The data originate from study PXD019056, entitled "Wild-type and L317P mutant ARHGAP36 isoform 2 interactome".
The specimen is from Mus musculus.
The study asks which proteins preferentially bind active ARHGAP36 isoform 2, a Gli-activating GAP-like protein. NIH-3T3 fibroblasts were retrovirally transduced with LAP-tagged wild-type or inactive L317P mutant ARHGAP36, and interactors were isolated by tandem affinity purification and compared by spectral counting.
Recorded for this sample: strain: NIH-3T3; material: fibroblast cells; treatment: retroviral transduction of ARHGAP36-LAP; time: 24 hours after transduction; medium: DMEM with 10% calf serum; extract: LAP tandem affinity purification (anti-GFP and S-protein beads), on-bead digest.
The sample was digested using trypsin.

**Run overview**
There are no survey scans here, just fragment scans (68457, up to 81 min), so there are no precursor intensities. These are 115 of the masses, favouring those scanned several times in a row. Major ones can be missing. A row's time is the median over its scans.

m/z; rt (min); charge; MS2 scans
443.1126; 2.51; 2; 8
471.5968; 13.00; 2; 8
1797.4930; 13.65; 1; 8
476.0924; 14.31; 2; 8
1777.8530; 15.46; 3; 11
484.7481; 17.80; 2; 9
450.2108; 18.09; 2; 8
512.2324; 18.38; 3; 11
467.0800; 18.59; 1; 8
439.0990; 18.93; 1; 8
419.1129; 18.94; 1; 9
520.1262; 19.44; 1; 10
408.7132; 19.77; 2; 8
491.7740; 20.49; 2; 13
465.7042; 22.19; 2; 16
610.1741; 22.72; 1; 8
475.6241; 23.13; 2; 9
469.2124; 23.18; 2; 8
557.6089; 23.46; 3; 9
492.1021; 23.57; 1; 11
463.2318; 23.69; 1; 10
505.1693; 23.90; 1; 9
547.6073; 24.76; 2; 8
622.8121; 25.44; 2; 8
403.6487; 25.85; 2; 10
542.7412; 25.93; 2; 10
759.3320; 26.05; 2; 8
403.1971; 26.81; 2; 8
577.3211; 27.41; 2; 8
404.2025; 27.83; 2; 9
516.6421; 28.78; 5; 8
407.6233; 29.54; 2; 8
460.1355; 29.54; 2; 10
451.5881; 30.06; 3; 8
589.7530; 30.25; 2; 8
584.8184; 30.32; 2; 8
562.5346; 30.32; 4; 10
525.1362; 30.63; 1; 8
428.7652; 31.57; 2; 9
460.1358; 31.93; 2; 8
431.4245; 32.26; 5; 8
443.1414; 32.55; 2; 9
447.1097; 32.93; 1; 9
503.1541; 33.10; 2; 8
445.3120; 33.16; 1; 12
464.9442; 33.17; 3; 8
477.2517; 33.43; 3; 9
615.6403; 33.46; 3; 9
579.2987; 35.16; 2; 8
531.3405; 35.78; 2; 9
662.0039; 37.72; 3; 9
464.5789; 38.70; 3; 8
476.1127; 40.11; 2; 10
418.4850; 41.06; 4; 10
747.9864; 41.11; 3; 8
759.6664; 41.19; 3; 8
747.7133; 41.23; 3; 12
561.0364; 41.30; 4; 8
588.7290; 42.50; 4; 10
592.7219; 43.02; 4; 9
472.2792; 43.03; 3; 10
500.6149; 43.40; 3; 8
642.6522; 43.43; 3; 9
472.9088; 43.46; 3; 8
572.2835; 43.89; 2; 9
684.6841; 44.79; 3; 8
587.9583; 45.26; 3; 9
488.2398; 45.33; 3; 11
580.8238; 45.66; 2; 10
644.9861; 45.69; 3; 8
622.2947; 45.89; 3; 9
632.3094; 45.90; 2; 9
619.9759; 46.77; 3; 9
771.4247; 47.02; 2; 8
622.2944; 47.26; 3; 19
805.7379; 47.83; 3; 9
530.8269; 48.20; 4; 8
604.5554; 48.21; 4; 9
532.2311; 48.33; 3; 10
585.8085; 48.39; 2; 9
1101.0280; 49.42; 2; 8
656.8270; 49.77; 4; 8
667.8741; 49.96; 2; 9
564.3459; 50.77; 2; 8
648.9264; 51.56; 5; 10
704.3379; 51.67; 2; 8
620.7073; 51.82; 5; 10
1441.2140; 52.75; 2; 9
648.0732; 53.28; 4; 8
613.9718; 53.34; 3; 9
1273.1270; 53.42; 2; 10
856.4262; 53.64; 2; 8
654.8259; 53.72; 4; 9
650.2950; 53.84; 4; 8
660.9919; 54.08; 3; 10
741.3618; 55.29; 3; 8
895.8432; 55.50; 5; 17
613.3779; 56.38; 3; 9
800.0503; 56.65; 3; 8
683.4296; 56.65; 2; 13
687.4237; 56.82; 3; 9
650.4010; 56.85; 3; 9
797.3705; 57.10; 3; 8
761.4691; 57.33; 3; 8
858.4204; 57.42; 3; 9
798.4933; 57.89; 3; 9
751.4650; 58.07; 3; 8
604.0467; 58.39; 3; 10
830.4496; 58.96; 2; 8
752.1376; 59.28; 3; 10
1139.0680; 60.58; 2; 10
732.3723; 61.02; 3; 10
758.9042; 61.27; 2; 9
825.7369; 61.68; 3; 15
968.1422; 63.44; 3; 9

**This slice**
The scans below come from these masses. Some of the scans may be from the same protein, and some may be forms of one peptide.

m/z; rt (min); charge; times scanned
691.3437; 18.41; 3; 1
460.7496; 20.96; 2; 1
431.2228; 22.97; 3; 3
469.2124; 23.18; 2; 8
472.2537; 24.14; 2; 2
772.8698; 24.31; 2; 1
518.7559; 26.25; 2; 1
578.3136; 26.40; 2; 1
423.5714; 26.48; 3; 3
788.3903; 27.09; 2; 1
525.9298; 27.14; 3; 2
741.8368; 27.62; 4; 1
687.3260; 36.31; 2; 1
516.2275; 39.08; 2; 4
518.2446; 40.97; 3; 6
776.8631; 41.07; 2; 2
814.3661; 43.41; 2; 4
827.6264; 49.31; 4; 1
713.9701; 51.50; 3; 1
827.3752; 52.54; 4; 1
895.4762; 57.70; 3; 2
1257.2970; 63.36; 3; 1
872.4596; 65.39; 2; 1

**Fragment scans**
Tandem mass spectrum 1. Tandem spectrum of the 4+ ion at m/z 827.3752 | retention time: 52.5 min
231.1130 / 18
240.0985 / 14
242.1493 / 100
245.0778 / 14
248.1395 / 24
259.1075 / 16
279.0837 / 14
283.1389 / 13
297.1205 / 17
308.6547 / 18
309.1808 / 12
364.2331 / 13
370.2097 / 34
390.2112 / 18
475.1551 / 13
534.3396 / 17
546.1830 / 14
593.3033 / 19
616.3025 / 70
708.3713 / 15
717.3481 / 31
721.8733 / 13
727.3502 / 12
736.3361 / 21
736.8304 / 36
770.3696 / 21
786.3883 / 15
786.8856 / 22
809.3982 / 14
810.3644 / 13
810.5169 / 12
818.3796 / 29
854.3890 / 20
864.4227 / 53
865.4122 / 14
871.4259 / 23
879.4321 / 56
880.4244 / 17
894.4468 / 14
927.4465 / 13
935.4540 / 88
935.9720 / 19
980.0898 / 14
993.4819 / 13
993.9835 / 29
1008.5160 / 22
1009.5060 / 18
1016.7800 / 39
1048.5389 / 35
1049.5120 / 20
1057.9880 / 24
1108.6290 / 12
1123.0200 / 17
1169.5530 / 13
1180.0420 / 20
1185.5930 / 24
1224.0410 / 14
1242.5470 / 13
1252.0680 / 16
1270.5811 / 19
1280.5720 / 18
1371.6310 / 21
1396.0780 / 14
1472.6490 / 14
Ions assigned: 390.21 y3 +SQR | 616.30 y5 +PE | 308.65 y5^2+ | 717.35 y6 +T | 864.42 y7 +F | 935.45 y8 +A | 1048.54 y9 +I | 1185.59 y10 +H | 593.30 y10^2+ | 721.87 y12^2+ +EK | 786.39 y13^2+ +E | 879.43 y14^2+ +W | 935.97 y15^2+ +I | 993.48 y16^2+ +D | 1180.04 y19^2+ +DEE | 1252.07 y21^2+ +GS | 1280.57 y22^2+ +G | 242.15 b2 +IQ | 370.21 b3 +Q | 245.08 internal DE | 786.89 y13^2+ isotope | 993.98 y16^2+ isotope
ID: IQQFDDGGSDEEDIWEEKHIAFTPESQR
Match confidence: very high, 99%
From: Serine/threonine-protein phosphatase 6 regulatory subunit 3 (Ppp6r3, Q922D4)

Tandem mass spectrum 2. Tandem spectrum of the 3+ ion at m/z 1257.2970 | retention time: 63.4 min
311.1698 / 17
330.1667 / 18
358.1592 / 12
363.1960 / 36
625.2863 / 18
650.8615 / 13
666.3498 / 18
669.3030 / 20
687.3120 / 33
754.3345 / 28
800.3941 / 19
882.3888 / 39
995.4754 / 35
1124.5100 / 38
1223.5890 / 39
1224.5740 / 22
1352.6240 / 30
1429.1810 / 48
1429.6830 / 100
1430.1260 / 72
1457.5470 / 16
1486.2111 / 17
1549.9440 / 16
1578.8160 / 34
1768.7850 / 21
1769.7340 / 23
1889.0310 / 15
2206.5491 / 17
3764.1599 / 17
Ions assigned: 363.20 y3 +STR | 625.29 y5 +FD | 754.33 y6 +E | 882.39 y7 +Q | 995.48 y8 +L | 1124.51 y9 +E | 1223.59 y10 +V | 1352.62 y11 +E | 1768.79 y15 | 1429.18 y25^2+ | 330.17 b3 +LSE | 687.31 b6 +LED | 800.39 b7 +L | 1578.82 b14 | 1889.03 b17 +PNV | 669.30 b6-18 | 311.17 internal VPN | 358.16 internal LED | 666.35 internal PSRPEV | 1429.68 y25^2+ isotope
ID: LSELEDLLPSRPEVPNVIGETEEVELQEFDSTR
Match confidence: high, 90%
From: DnaJ homolog subfamily A member 2 (Dnaja2, Q9QYJ0)

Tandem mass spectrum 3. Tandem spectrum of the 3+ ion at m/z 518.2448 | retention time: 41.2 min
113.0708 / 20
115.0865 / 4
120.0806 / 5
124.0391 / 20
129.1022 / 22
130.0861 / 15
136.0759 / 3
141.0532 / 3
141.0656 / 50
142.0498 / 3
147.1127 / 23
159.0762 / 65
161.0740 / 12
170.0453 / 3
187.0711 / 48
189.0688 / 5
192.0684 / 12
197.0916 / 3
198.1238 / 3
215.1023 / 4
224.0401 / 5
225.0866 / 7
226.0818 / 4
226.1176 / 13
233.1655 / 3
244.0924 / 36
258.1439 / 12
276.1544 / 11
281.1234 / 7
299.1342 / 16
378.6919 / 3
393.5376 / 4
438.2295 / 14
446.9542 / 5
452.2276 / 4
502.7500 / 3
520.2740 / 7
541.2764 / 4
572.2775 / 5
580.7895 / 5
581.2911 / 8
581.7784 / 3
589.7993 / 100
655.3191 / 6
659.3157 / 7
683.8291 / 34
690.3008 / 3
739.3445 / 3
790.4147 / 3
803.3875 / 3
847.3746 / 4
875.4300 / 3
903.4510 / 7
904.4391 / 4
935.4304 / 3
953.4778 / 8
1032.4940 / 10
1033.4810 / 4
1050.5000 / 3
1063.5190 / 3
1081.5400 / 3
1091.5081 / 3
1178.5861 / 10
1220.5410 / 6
Ions assigned: 147.11 y1 +K | 276.15 y2 +E | 520.27 y4 +PF | 790.41 y6 +RN | 953.48 y7 +Y | 1081.54 y8 +Q | 541.28 y8^2+ | 1178.59 y9 +P | 589.80 y9^2+ | 655.32 y10^2+ +M | 683.83 y11^2+ +G | 187.07 b2 +GE | 244.09 b3 +G | 129.10 y1-18 | 130.09 y1-17 | 258.14 y2-18 | 1063.52 y8-18 | 580.79 y9-18^2+ | 581.29 y9-17^2+ | 739.34 y12-18^2+ | 226.08 b3-18 | 159.08 a2 | 161.07 internal GM-28 | 189.07 internal GM | 198.12 internal PQ-28 | 226.12 internal PQ | 120.08 imm. F | 136.08 imm. Y
ID: GEGMPQYRNPFEK
Match confidence: very high, 99%
From: DnaJ homolog subfamily A member 2 (Dnaja2, Q9QYJ0)

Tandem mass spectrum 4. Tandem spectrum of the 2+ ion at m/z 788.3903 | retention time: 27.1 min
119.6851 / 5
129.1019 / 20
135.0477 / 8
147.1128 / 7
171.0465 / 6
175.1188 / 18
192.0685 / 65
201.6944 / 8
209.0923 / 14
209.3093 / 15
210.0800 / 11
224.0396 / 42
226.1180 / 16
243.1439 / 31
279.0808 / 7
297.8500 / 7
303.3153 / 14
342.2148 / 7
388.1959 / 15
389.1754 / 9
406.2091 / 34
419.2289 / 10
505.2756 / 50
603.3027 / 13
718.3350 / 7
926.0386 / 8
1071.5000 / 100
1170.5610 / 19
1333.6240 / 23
Ions assigned: 175.12 y1 +R | 603.30 y5 | 718.34 y6 +D | 1071.50 y9 +PQQ | 1170.56 y10 +V | 1333.62 y11 +Y | 243.14 b2 +NK | 406.21 b3 +Y | 505.28 b4 +V | 226.12 b2-17 | 388.20 b3-18 | 389.18 b3-17
ID: NKYVPQQDALEDR
Match confidence: very high, 99%
From: FERM, ARHGEF and pleckstrin domain-containing protein 1 (Farp1, F8VPU2)

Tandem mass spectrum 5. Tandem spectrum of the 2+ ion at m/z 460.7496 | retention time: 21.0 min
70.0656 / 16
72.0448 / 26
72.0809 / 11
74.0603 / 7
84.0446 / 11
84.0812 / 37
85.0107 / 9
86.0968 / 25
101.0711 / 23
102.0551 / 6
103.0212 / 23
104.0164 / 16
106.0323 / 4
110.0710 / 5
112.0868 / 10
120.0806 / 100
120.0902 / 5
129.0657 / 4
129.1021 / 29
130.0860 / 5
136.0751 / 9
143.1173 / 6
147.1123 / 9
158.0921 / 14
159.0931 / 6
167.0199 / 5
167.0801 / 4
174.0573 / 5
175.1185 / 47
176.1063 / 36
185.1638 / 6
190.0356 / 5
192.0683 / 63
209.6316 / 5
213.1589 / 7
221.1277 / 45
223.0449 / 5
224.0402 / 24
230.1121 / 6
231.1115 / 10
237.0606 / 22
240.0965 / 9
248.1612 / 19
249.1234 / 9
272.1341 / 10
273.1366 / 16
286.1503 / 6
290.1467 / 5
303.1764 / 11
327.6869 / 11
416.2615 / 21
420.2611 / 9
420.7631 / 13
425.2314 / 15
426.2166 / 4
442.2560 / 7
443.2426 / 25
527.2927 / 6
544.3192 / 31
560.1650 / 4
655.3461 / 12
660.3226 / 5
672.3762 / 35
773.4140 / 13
Ions assigned: 175.12 y1 +R | 303.18 y2 +Q | 416.26 y3 +L | 544.32 y4 +Q | 672.38 y5 +Q | 249.12 b2 +FT | 158.09 y1-17 | 286.15 y2-17 | 527.29 y4-17 | 655.35 y5-17 | 231.11 b2-18 | 221.13 a2 | 74.06 imm. T | 84.04 imm. Q-17 | 86.10 imm. L/I | 101.07 imm. Q | 112.09 imm. R-17 | 120.08 imm. F
ID: FTQQLQR
Match confidence: very high, 99%
From: Pseudouridylate synthase RPUSD4, mitochondrial (Rpusd4, Q9CWX4)

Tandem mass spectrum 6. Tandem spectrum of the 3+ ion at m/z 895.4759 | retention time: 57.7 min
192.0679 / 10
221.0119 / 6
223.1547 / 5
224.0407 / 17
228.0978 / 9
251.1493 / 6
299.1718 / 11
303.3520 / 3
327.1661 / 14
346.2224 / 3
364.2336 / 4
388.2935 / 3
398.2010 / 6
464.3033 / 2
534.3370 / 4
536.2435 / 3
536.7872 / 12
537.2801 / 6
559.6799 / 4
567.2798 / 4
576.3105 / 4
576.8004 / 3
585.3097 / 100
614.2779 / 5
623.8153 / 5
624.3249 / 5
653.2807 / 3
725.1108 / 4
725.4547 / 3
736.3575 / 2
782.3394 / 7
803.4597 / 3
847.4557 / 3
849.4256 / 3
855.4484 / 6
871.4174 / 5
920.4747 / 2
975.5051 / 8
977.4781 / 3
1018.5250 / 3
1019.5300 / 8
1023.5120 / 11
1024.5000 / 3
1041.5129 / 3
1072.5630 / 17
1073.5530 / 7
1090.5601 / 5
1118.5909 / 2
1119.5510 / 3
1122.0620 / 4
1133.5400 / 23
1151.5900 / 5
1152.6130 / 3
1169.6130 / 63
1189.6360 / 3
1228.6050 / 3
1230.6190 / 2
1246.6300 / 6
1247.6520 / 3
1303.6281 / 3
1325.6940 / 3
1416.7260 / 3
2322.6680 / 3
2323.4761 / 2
Ions assigned: 388.29 y3 +LKK | 847.46 y7 | 975.51 y9 +GA | 1072.56 y10 +P | 536.79 y10^2+ | 1169.61 y11 +P | 585.31 y11^2+ | 1325.69 y13 +GV | 228.10 b2 +[Acetyl]-AN | 327.17 b3 +V | 398.20 b4 +A | 614.28 b6 +DT | 855.45 b8 +KL | 1018.53 b9 +Y | 1133.54 b10 +D | 567.28 b10^2+ | 1246.63 b11 +I | 623.82 b11^2+ | 1416.73 b13 +LG | 1151.59 y11-18 | 576.31 y11-18^2+ | 576.80 y11-17^2+ | 1228.61 b11-18 | 299.17 a3
ID: [Acetyl]-ANVADTKLYDILGVPPGASENELKK
Match confidence: very high, 99%
From: DnaJ homolog subfamily A member 2 (Dnaja2, Q9QYJ0)

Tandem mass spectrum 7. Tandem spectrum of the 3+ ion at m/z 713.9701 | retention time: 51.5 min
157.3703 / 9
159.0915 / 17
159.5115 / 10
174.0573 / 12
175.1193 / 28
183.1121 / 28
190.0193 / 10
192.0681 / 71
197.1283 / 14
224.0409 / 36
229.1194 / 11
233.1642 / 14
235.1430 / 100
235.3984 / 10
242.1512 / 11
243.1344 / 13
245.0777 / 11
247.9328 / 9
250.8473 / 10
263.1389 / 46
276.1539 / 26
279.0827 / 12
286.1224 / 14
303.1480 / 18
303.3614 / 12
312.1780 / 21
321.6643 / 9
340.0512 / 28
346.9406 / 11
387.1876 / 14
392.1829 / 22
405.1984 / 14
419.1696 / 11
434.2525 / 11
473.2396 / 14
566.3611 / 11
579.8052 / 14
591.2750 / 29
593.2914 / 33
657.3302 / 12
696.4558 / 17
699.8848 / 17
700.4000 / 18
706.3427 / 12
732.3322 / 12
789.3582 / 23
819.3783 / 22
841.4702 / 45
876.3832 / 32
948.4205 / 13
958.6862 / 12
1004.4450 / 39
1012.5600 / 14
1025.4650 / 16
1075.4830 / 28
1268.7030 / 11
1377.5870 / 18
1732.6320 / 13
Ions assigned: 276.15 y2 +EK | 405.20 y3 +E | 591.28 y4 +W | 819.38 y6 +DI | 242.15 b2 +IQ | 948.42 b9 | 387.19 y3-18 | 159.09 imm. W
ID: IQQFDDGGSDEEDIWEEK
Match confidence: high, 90%
From: Serine/threonine-protein phosphatase 6 regulatory subunit 3 (Ppp6r3, Q922D4)

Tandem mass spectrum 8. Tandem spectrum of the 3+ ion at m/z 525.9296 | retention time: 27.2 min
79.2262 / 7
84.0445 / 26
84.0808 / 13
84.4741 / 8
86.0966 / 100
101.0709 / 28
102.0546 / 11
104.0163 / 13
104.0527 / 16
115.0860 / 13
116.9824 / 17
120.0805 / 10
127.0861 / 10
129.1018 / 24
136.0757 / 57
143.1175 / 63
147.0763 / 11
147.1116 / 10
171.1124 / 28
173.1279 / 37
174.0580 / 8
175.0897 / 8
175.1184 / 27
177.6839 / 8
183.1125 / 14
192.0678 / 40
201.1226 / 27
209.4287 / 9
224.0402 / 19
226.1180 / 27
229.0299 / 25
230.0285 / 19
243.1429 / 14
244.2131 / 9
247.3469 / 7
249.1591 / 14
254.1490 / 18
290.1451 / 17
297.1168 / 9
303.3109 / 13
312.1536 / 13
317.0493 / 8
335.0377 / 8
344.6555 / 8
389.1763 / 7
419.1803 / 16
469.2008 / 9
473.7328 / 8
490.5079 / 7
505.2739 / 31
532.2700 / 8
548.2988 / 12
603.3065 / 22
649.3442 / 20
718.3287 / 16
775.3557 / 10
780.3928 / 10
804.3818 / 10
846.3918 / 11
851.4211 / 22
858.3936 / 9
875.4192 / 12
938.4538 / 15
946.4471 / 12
The same neutral mass as scan 4, at another charge and at about the same time. Shared peaks include that scan's b2, b4, y1, y5 and y6.
Ions assigned: 175.12 y1 +R | 290.15 y2 +D | 419.18 y3 +E | 532.27 y4 +L | 603.31 y5 +A | 718.33 y6 +D | 846.39 y7 +Q | 243.14 b2 +NK | 505.27 b4 +YV | 226.12 b2-17 | 389.18 b3-17 | 469.20 internal PQQD | 84.04 imm. E-18 | 84.08 imm. K-17 | 86.10 imm. L/I | 101.07 imm. Q | 102.05 imm. E | 136.08 imm. Y
ID: NKYVPQQDALEDR
Match confidence: very high, 99%
From: FERM, ARHGEF and pleckstrin domain-containing protein 1 (Farp1, F8VPU2)

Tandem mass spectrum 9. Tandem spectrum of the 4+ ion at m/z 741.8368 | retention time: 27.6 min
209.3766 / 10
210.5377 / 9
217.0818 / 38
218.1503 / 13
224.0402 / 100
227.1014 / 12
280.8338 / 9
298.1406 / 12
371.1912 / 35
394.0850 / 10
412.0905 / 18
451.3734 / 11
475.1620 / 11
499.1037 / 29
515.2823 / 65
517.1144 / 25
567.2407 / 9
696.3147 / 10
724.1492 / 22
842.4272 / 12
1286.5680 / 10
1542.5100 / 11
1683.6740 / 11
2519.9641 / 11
Ions assigned: 218.15 y2 +AK | 515.28 y5 +PAE | 371.19 y7^2+ +PE | 842.43 y8 +T | 1286.57 y12 | 217.08 b2 +SE | 475.16 b4 +EE | 298.14 internal EPA
ID: SEEEKLSTSQDAAC[Propionamide]KDAEETPEPAEAK
Match confidence: high, 90%
From: Serine/threonine-protein phosphatase 6 regulatory subunit 3 (Ppp6r3, Q922D4)

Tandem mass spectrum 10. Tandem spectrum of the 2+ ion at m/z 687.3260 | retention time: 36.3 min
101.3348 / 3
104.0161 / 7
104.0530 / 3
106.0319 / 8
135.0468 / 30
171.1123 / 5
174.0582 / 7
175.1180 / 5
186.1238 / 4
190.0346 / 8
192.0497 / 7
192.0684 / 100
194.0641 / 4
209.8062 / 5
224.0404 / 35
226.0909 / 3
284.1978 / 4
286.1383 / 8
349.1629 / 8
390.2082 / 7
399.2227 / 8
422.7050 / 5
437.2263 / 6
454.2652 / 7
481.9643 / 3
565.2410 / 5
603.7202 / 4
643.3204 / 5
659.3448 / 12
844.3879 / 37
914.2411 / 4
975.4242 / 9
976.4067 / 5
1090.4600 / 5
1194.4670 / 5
Ions assigned: 175.12 y1 +R | 390.21 y3 +QS | 844.39 y7 | 422.71 y7^2+ | 975.42 y8 +M | 1090.46 y9 +D | 171.11 b2 +LG | 284.20 b3 +L | 399.22 b4 +D | 286.14 internal GLD | 104.05 imm. M
ID: LGLDMPNQDQSR
Match confidence: very high, 99%
From: Pseudouridylate synthase RPUSD4, mitochondrial (Rpusd4, Q9CWX4)

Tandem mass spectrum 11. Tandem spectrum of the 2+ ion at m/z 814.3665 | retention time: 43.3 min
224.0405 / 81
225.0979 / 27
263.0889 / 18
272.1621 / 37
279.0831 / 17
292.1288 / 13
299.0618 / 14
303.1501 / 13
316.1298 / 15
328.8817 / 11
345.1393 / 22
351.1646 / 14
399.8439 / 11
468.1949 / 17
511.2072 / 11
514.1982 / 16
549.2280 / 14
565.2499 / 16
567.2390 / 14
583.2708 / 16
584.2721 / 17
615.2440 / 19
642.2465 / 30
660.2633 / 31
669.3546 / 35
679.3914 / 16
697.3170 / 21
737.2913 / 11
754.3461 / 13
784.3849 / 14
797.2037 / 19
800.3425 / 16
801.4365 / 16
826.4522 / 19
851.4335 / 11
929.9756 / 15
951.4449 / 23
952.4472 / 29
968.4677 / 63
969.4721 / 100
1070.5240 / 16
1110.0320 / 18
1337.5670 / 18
Ions assigned: 272.16 y3 +GPV | 669.35 y7 | 784.38 y8 +D | 968.47 y10 +PS | 345.14 b3 +TDQ | 660.26 b6 +PSM | 951.44 y10-17 | 511.21 b5-18 | 642.25 b6-18 | 316.13 internal PSM | 583.27 internal PSDPSV | 615.24 internal PSMPSD
ID: TDQPSMPSDPSVNGPV
Match confidence: high, 90%
From: Serine/threonine-protein phosphatase 6 regulatory subunit 3 (Ppp6r3, Q922D4)

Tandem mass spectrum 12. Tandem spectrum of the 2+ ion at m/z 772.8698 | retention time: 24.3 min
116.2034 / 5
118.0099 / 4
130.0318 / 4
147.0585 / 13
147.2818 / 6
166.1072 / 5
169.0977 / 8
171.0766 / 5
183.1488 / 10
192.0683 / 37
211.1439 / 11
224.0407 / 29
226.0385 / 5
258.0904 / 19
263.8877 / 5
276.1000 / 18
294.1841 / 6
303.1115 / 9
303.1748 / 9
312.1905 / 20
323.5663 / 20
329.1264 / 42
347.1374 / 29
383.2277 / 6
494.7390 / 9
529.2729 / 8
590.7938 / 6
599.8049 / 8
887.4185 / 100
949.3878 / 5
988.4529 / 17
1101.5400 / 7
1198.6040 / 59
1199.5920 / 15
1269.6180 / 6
Ions assigned: 303.17 y2 +QR | 529.27 y4 +PE | 887.42 y8 | 988.45 y9 +T | 494.74 y9^2+ | 1101.54 y10 +L | 1198.60 y11 +P | 599.80 y11^2+ | 1269.62 y12 +A | 276.10 b2 +C[Propionamide]T | 347.14 b3 +A | 590.79 y11-18^2+ | 258.09 b2-18 | 329.13 b3-18 | 147.06 a1 | 169.10 internal AP | 183.15 internal PL-28 | 211.14 internal PL | 312.19 internal PLT | 383.23 internal TAPL
ID: C[Propionamide]TAPLTPSSSPEQR
Match confidence: very high, 99%
From: Serine/threonine-protein phosphatase 6 regulatory subunit 3 (Ppp6r3, Q922D4)

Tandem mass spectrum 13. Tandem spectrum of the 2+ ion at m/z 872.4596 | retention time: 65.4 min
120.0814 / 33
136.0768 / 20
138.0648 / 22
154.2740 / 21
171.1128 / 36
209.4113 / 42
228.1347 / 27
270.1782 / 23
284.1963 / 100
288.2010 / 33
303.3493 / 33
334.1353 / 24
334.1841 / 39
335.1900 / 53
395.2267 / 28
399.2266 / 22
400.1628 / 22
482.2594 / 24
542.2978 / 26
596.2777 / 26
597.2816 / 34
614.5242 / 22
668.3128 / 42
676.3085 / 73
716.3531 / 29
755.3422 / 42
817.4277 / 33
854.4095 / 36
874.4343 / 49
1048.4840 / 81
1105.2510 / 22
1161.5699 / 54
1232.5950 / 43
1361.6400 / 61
Ions assigned: 395.23 y3 +TFK | 542.30 y4 +F | 817.43 y6 +FQ | 874.43 y7 +G | 1048.48 y8 +C[Propionamide] | 1161.57 y9 +L | 1232.60 y10 +A | 1361.64 y11 +E | 171.11 b2 +IG | 284.20 b3 +L | 270.18 internal GLV | 120.08 imm. F
ID: IGLVEALC[Propionamide]GFQFTFK
Match confidence: very high, 99%
From: DnaJ homolog subfamily A member 2 (Dnaja2, Q9QYJ0)

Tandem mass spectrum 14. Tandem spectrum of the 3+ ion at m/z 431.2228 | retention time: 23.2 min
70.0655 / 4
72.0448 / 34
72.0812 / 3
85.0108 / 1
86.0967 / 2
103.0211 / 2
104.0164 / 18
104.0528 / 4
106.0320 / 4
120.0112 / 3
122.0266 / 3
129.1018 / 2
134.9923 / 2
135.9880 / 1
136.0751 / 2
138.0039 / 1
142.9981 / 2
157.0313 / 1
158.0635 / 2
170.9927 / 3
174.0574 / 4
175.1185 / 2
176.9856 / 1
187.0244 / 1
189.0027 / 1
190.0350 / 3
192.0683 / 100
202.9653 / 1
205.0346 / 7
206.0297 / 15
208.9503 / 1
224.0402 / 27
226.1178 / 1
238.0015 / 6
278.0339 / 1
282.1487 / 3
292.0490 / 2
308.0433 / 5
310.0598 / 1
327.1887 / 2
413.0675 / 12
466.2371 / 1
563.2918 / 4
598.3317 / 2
Ions assigned: 175.12 y1 +R | 466.24 y3 +QY | 563.29 y4 +P | 282.15 y4^2+ | 598.33 b6 | 70.07 imm. P | 72.08 imm. V | 104.05 imm. M | 136.08 imm. Y
ID: VVRGEGMPQYR
Match confidence: high, 90%
From: DnaJ homolog subfamily A member 2 (Dnaja2, Q9QYJ0)

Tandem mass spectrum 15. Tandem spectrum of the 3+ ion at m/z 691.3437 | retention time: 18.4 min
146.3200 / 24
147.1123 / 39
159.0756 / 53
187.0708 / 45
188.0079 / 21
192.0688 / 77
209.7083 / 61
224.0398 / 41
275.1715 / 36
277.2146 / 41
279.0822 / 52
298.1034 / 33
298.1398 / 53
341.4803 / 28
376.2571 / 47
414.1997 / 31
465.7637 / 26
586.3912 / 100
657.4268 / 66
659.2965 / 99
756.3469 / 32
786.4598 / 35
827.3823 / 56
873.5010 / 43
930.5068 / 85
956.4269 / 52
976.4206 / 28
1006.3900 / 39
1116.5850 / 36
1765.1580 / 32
Ions assigned: 147.11 y1 +K | 376.26 y3 +TK | 586.39 y5 +PI | 657.43 y6 +A | 873.50 y8 +SE | 465.76 y9^2+ +G | 1116.59 y11 +GE | 159.08 b2 +AS | 659.30 b7 | 756.35 b8 +P | 827.38 b9 +A | 414.20 b9^2+ | 956.43 b10 +E | 187.07 internal EG | 298.14 internal EAP
ID: ASGDKEAPAEGEGSEAPITKK
Match confidence: very high, 99%
From: SH3 and PX domain-containing protein 2A (Sh3pxd2a, O89032)

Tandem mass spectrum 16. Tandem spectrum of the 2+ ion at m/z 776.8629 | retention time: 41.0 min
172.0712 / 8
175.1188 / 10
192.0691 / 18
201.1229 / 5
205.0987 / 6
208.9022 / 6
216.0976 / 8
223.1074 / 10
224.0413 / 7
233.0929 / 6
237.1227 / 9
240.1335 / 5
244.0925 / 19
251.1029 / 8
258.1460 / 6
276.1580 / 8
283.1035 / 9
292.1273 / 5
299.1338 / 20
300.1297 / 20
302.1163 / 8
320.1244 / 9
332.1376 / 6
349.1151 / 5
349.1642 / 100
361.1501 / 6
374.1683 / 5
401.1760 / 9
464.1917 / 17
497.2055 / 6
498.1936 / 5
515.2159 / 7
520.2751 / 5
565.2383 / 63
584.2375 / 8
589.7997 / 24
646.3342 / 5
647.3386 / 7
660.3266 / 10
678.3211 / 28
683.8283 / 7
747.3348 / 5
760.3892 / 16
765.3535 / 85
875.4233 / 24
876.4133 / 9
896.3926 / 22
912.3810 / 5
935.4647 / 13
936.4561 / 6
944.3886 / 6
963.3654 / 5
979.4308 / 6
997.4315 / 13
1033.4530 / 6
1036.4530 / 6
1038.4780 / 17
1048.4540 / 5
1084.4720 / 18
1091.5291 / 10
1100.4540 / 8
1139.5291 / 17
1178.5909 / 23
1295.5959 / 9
Same neutral mass as scan 3, at another charge and at about the same time. Recurring here: scan 3's b3, y2, y4, y9, y9^2+ and y11^2+.
Ions assigned: 276.16 y2 +EK | 520.28 y4 +PF | 1178.59 y9 | 589.80 y9^2+ | 683.83 y11^2+ +GM | 244.09 b3 +GEG | 1033.45 b9 | 258.15 y2-18 | 935.46 y7-18 | 936.46 y7-17 | 216.10 a3
ID: GEGMPQYRNPFEK
Match confidence: high, 90%
From: DnaJ homolog subfamily A member 2 (Dnaja2, Q9QYJ0)
Another precursor seems to contribute: NGQTNC[Propionamide]YQSYSTM[Oxidation]SITDC[Propionamide]R, 3+, precursor 777.32. Ions: 172.07 b2 | 175.12 y1 | 300.13 b3 | 349.16 y2 | 401.18 b4 | 464.19 y3 | 515.22 b5 | 565.24 y4 | 678.32 y5 | 765.35 y6

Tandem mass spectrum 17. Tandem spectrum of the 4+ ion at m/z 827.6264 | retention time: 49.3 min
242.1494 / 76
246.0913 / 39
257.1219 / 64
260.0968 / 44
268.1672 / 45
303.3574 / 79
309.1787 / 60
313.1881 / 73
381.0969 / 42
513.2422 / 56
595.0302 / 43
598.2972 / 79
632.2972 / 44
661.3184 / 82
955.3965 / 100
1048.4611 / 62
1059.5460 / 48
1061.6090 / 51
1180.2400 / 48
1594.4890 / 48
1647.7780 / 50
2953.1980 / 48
Ions assigned: 661.32 y5 | 1059.55 y9 | 955.40 y16^2+ | 1048.46 y18^2+ +SV | 242.15 b2 +QL | 313.19 b3 +A | 598.30 b6 +PGM | 257.12 internal QQ
ID: QLAPGMVQQMQSVC[Propionamide]SDC[Propionamide]NGEGEVINEKDR
Match confidence: high, 90%
From: DnaJ homolog subfamily A member 2 (Dnaja2, Q9QYJ0)

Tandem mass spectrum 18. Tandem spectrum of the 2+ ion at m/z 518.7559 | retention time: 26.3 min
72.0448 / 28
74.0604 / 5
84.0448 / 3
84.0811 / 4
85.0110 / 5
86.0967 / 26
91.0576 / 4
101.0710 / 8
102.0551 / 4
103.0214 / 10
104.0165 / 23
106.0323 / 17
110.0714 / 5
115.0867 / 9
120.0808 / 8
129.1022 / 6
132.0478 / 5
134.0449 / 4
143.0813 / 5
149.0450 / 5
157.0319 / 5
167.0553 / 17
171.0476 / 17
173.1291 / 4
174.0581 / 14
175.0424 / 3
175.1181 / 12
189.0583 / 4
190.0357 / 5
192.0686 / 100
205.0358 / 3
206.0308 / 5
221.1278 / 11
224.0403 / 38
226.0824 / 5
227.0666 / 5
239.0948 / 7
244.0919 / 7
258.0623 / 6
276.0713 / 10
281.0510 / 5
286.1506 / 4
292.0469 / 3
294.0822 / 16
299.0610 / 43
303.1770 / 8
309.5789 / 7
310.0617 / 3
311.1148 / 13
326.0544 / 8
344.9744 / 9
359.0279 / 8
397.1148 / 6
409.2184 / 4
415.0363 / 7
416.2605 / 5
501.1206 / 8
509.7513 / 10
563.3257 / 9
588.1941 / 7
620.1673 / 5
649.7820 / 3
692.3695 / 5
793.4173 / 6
Ions assigned: 175.12 y1 +R | 303.18 y2 +Q | 416.26 y3 +I | 563.33 y4 +F | 692.37 y5 +E | 793.42 y6 +T | 244.09 b2 +QD | 286.15 y2-17 | 226.08 b2-18 | 227.07 b2-17 | 101.07 a1 | 509.75 p-18^2+ | 74.06 imm. T | 84.04 imm. E-18 | 86.10 imm. L/I | 102.06 imm. E | 120.08 imm. F
ID: QDTEFIQR
Match confidence: very high, 98%
From: Complex I intermediate-associated protein 30, mitochondrial (Ndufaf1, Q9CWX2) (or a close relative)

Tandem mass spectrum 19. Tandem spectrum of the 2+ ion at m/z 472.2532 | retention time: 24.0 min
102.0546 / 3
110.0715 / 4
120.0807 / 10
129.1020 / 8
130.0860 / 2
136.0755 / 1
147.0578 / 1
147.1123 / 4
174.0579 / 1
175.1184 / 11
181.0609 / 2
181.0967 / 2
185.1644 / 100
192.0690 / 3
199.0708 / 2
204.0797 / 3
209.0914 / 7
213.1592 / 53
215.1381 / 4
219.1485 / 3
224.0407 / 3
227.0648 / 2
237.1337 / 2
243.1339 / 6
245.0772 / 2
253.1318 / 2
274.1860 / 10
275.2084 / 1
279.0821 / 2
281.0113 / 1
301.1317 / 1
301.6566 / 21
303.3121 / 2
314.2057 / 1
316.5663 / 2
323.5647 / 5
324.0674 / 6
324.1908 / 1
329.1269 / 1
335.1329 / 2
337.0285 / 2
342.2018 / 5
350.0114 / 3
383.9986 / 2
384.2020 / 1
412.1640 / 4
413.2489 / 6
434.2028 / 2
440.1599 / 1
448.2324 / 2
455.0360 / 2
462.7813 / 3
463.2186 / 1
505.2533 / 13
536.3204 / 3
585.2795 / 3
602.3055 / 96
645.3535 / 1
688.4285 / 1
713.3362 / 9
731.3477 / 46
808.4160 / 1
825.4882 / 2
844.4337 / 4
Ions assigned: 175.12 y1 +R | 274.19 y2 +V | 448.23 y3 +C[Propionamide] | 505.25 y4 +G | 253.13 y4^2+ | 602.31 y5 +P | 301.66 y5^2+ | 731.35 y6 +E | 844.43 y7 +I | 213.16 b2 +VI | 342.20 b3 +E | 585.28 y5-17 | 713.34 y6-18 | 324.19 b3-18 | 185.16 a2 | 314.21 a3 | 215.14 internal IE-28 | 243.13 internal IE | 329.13 internal PGC[Propionamide] | 102.05 imm. E
ID: VIEPGC[Propionamide]VR
Match confidence: very high, 99%
From: DnaJ homolog subfamily A member 2 (Dnaja2, Q9QYJ0)

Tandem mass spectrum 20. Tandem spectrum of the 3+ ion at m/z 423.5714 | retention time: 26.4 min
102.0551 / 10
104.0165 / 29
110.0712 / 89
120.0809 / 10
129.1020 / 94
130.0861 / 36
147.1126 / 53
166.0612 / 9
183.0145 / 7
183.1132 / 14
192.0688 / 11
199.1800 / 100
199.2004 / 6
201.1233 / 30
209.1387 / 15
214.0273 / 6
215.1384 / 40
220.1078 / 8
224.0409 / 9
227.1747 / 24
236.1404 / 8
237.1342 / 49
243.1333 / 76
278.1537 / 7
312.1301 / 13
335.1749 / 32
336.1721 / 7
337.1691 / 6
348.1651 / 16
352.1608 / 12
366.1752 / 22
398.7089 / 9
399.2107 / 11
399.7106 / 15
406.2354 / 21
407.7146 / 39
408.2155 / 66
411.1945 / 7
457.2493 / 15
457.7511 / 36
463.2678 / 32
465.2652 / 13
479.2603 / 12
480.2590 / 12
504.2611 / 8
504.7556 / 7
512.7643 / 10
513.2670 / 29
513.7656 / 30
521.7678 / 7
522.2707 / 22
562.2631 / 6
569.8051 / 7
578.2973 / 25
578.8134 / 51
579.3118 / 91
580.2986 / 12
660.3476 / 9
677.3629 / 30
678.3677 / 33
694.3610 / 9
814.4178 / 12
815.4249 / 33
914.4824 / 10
Ions assigned: 147.11 y1 +K | 278.15 y2 +M | 335.17 y3 +G | 463.27 y4 +K | 578.30 y5 +D | 677.36 y6 +V | 814.42 y7 +H | 407.71 y7^2+ | 457.25 y8^2+ +V | 521.77 y9^2+ +E | 227.17 b2 +IL | 129.10 y1-18 | 130.09 y1-17 | 398.71 y7-18^2+ | 512.76 y9-18^2+ | 569.81 y10-17^2+ | 199.18 a2 | 348.17 internal EVH-18 | 352.16 internal HVD | 366.18 internal EVH | 479.26 internal LEVH | 480.26 internal HVDK | 102.06 imm. E | 110.07 imm. H
ID: ILEVHVDKGMK
Match confidence: very high, 99%
From: DnaJ homolog subfamily A member 2 (Dnaja2, Q9QYJ0)

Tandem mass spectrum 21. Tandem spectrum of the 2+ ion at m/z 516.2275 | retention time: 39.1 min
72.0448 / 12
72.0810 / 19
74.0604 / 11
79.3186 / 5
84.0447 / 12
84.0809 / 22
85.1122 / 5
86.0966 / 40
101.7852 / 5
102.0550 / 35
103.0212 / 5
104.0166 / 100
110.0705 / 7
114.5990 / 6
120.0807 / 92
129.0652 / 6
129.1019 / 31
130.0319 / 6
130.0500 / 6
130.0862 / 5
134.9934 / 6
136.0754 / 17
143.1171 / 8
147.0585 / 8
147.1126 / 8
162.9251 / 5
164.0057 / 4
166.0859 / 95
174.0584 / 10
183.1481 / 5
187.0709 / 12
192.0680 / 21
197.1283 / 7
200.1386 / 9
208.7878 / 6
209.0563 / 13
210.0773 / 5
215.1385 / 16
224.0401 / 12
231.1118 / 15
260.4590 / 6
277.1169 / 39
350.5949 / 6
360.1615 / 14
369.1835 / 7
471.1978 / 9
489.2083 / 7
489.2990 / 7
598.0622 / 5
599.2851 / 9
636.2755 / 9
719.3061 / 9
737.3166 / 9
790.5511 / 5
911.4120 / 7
Ions assigned: 166.09 y1 +F | 489.21 b4 | 636.28 b5 +F | 737.32 b6 +T | 277.12 y2-18 | 471.20 b4-18 | 719.31 b6-18 | 360.16 b6-18^2+ | 147.06 a1 | 74.06 imm. T | 84.04 imm. E-18 | 84.08 imm. K-17 | 102.06 imm. E | 120.08 imm. F
ID: C[Propionamide]GKEFTEF
Match confidence: high, 95%
From: cAMP-dependent protein kinase catalytic subunit alpha (Prkaca, P05132)

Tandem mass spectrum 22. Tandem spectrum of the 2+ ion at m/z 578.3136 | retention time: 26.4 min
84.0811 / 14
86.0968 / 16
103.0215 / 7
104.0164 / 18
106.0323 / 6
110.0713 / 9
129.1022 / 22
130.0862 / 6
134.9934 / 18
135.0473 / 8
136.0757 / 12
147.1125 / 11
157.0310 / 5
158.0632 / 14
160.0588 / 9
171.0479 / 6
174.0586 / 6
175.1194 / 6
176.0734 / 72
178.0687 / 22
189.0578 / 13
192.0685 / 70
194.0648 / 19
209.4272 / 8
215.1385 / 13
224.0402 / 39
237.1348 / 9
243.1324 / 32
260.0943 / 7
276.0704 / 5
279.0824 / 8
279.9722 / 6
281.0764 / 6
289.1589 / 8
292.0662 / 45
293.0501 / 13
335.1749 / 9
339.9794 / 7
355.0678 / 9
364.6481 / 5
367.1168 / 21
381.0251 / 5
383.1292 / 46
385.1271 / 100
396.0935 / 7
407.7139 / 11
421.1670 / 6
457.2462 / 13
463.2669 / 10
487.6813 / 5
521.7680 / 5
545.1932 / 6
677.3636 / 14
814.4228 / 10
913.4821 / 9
Against scan 20, the neutral mass is about 113.08 Da lighter. The peaks in common include that scan's y1, y3, y4, y6, y7, y7^2+, y8^2+ and y9^2+.
Ions assigned: 147.11 y1 +K | 335.17 y3 +GM | 463.27 y4 +K | 677.36 y6 +VD | 814.42 y7 +H | 407.71 y7^2+ | 913.48 y8 +V | 457.25 y8^2+ | 521.77 y9^2+ +E | 243.13 b2 +LE | 129.10 y1-18 | 130.09 y1-17 | 215.14 a2 | 84.08 imm. K-17 | 86.10 imm. L/I | 110.07 imm. H
ID: LEVHVDKGMK
Match confidence: very high, 99%
From: DnaJ homolog subfamily A member 2 (Dnaja2, Q9QYJ0)

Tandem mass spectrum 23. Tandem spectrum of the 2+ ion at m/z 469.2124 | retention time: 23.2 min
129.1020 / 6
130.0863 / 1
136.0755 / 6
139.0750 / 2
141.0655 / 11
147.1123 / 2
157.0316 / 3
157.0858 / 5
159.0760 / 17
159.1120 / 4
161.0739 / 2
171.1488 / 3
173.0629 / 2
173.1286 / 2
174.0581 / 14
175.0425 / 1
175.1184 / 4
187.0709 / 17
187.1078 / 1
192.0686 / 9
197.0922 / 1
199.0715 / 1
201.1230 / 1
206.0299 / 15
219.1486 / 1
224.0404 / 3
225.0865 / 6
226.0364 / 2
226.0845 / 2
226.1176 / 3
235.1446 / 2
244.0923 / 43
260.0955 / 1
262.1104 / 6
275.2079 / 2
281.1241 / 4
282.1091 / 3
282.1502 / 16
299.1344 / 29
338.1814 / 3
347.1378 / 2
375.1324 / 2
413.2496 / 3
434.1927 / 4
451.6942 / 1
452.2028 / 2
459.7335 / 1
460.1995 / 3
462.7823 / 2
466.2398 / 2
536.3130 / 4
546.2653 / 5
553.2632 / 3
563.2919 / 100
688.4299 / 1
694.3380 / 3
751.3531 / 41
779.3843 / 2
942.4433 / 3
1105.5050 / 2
Relative to scan 14, this peptide measures about 354.24 Da lighter. Shared peaks include that scan's y1, y3, y4 and y4^2+. Moved by the same mass: scan 14's b6 to 244.09 (b3 here).
Ions assigned: 175.12 y1 +R | 338.18 y2 +Y | 466.24 y3 +Q | 563.29 y4 +P | 282.15 y4^2+ | 694.34 y5 +M | 751.35 y6 +G | 187.07 b2 +GE | 244.09 b3 +G | 375.13 b4 +M | 546.27 y4-17 | 226.08 b3-18 | 159.08 a2 | 347.14 a4 | 226.12 internal PQ | 136.08 imm. Y
ID: GEGMPQYR
Match confidence: very high, 99%
From: DnaJ homolog subfamily A member 2 (Dnaja2, Q9QYJ0)

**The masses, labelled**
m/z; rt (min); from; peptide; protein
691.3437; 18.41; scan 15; ASGDKEAPAEGEGSEAPITKK; Sh3pxd2a
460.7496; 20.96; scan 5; FTQQLQR; Rpusd4
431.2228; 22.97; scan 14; VVRGEGMPQYR; Dnaja2
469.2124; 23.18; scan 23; GEGMPQYR; Dnaja2
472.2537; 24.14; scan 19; VIEPGC[Propionamide]VR; Dnaja2
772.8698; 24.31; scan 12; C[Propionamide]TAPLTPSSSPEQR; Ppp6r3
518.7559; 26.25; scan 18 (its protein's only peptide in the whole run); QDTEFIQR; Ndufaf1 (or a close relative) (rests on one peptide)
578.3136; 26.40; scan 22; LEVHVDKGMK; Dnaja2
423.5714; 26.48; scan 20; ILEVHVDKGMK; Dnaja2
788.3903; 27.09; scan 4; NKYVPQQDALEDR; Farp1
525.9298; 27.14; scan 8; NKYVPQQDALEDR; Farp1
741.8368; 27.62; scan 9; SEEEKLSTSQDAAC[Propionamide]KDAEETPEPAEAK; Ppp6r3
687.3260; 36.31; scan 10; LGLDMPNQDQSR; Rpusd4
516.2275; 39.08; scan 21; C[Propionamide]GKEFTEF; Prkaca
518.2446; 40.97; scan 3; GEGMPQYRNPFEK; Dnaja2
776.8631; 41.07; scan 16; GEGMPQYRNPFEK; Dnaja2
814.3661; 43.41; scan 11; TDQPSMPSDPSVNGPV; Ppp6r3
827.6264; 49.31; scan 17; QLAPGMVQQMQSVC[Propionamide]SDC[Propionamide]NGEGEVINEKDR; Dnaja2
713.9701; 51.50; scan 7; IQQFDDGGSDEEDIWEEK; Ppp6r3
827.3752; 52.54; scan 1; IQQFDDGGSDEEDIWEEKHIAFTPESQR; Ppp6r3
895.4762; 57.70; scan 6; [Acetyl]-ANVADTKLYDILGVPPGASENELKK; Dnaja2
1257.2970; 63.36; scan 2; LSELEDLLPSRPEVPNVIGETEEVELQEFDSTR; Dnaja2
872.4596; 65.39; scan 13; IGLVEALC[Propionamide]GFQFTFK; Dnaja2

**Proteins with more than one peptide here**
- Scans 1, 7, 9, 11 and 12: 5 peptides of Serine/threonine-protein phosphatase 6 regulatory subunit 3 (Ppp6r3, Q922D4). These scans cover residues 580-607 and 788-844 of its 844 residues.
- Scans 2, 3, 6, 13, 14, 16, 17, 19, 20, 22 and 23: 10 peptides of DnaJ homolog subfamily A member 2 (Dnaja2, Q9QYJ0). These scans cover residues 2-26, 173-201, 216-226, 273-287, 303-326 and 348-380 of its 412 residues.
- Scans 5 and 10: 2 peptides of Pseudouridylate synthase RPUSD4, mitochondrial (Rpusd4, Q9CWX4). These scans cover residues 79-85 and 356-367 of its 377 residues.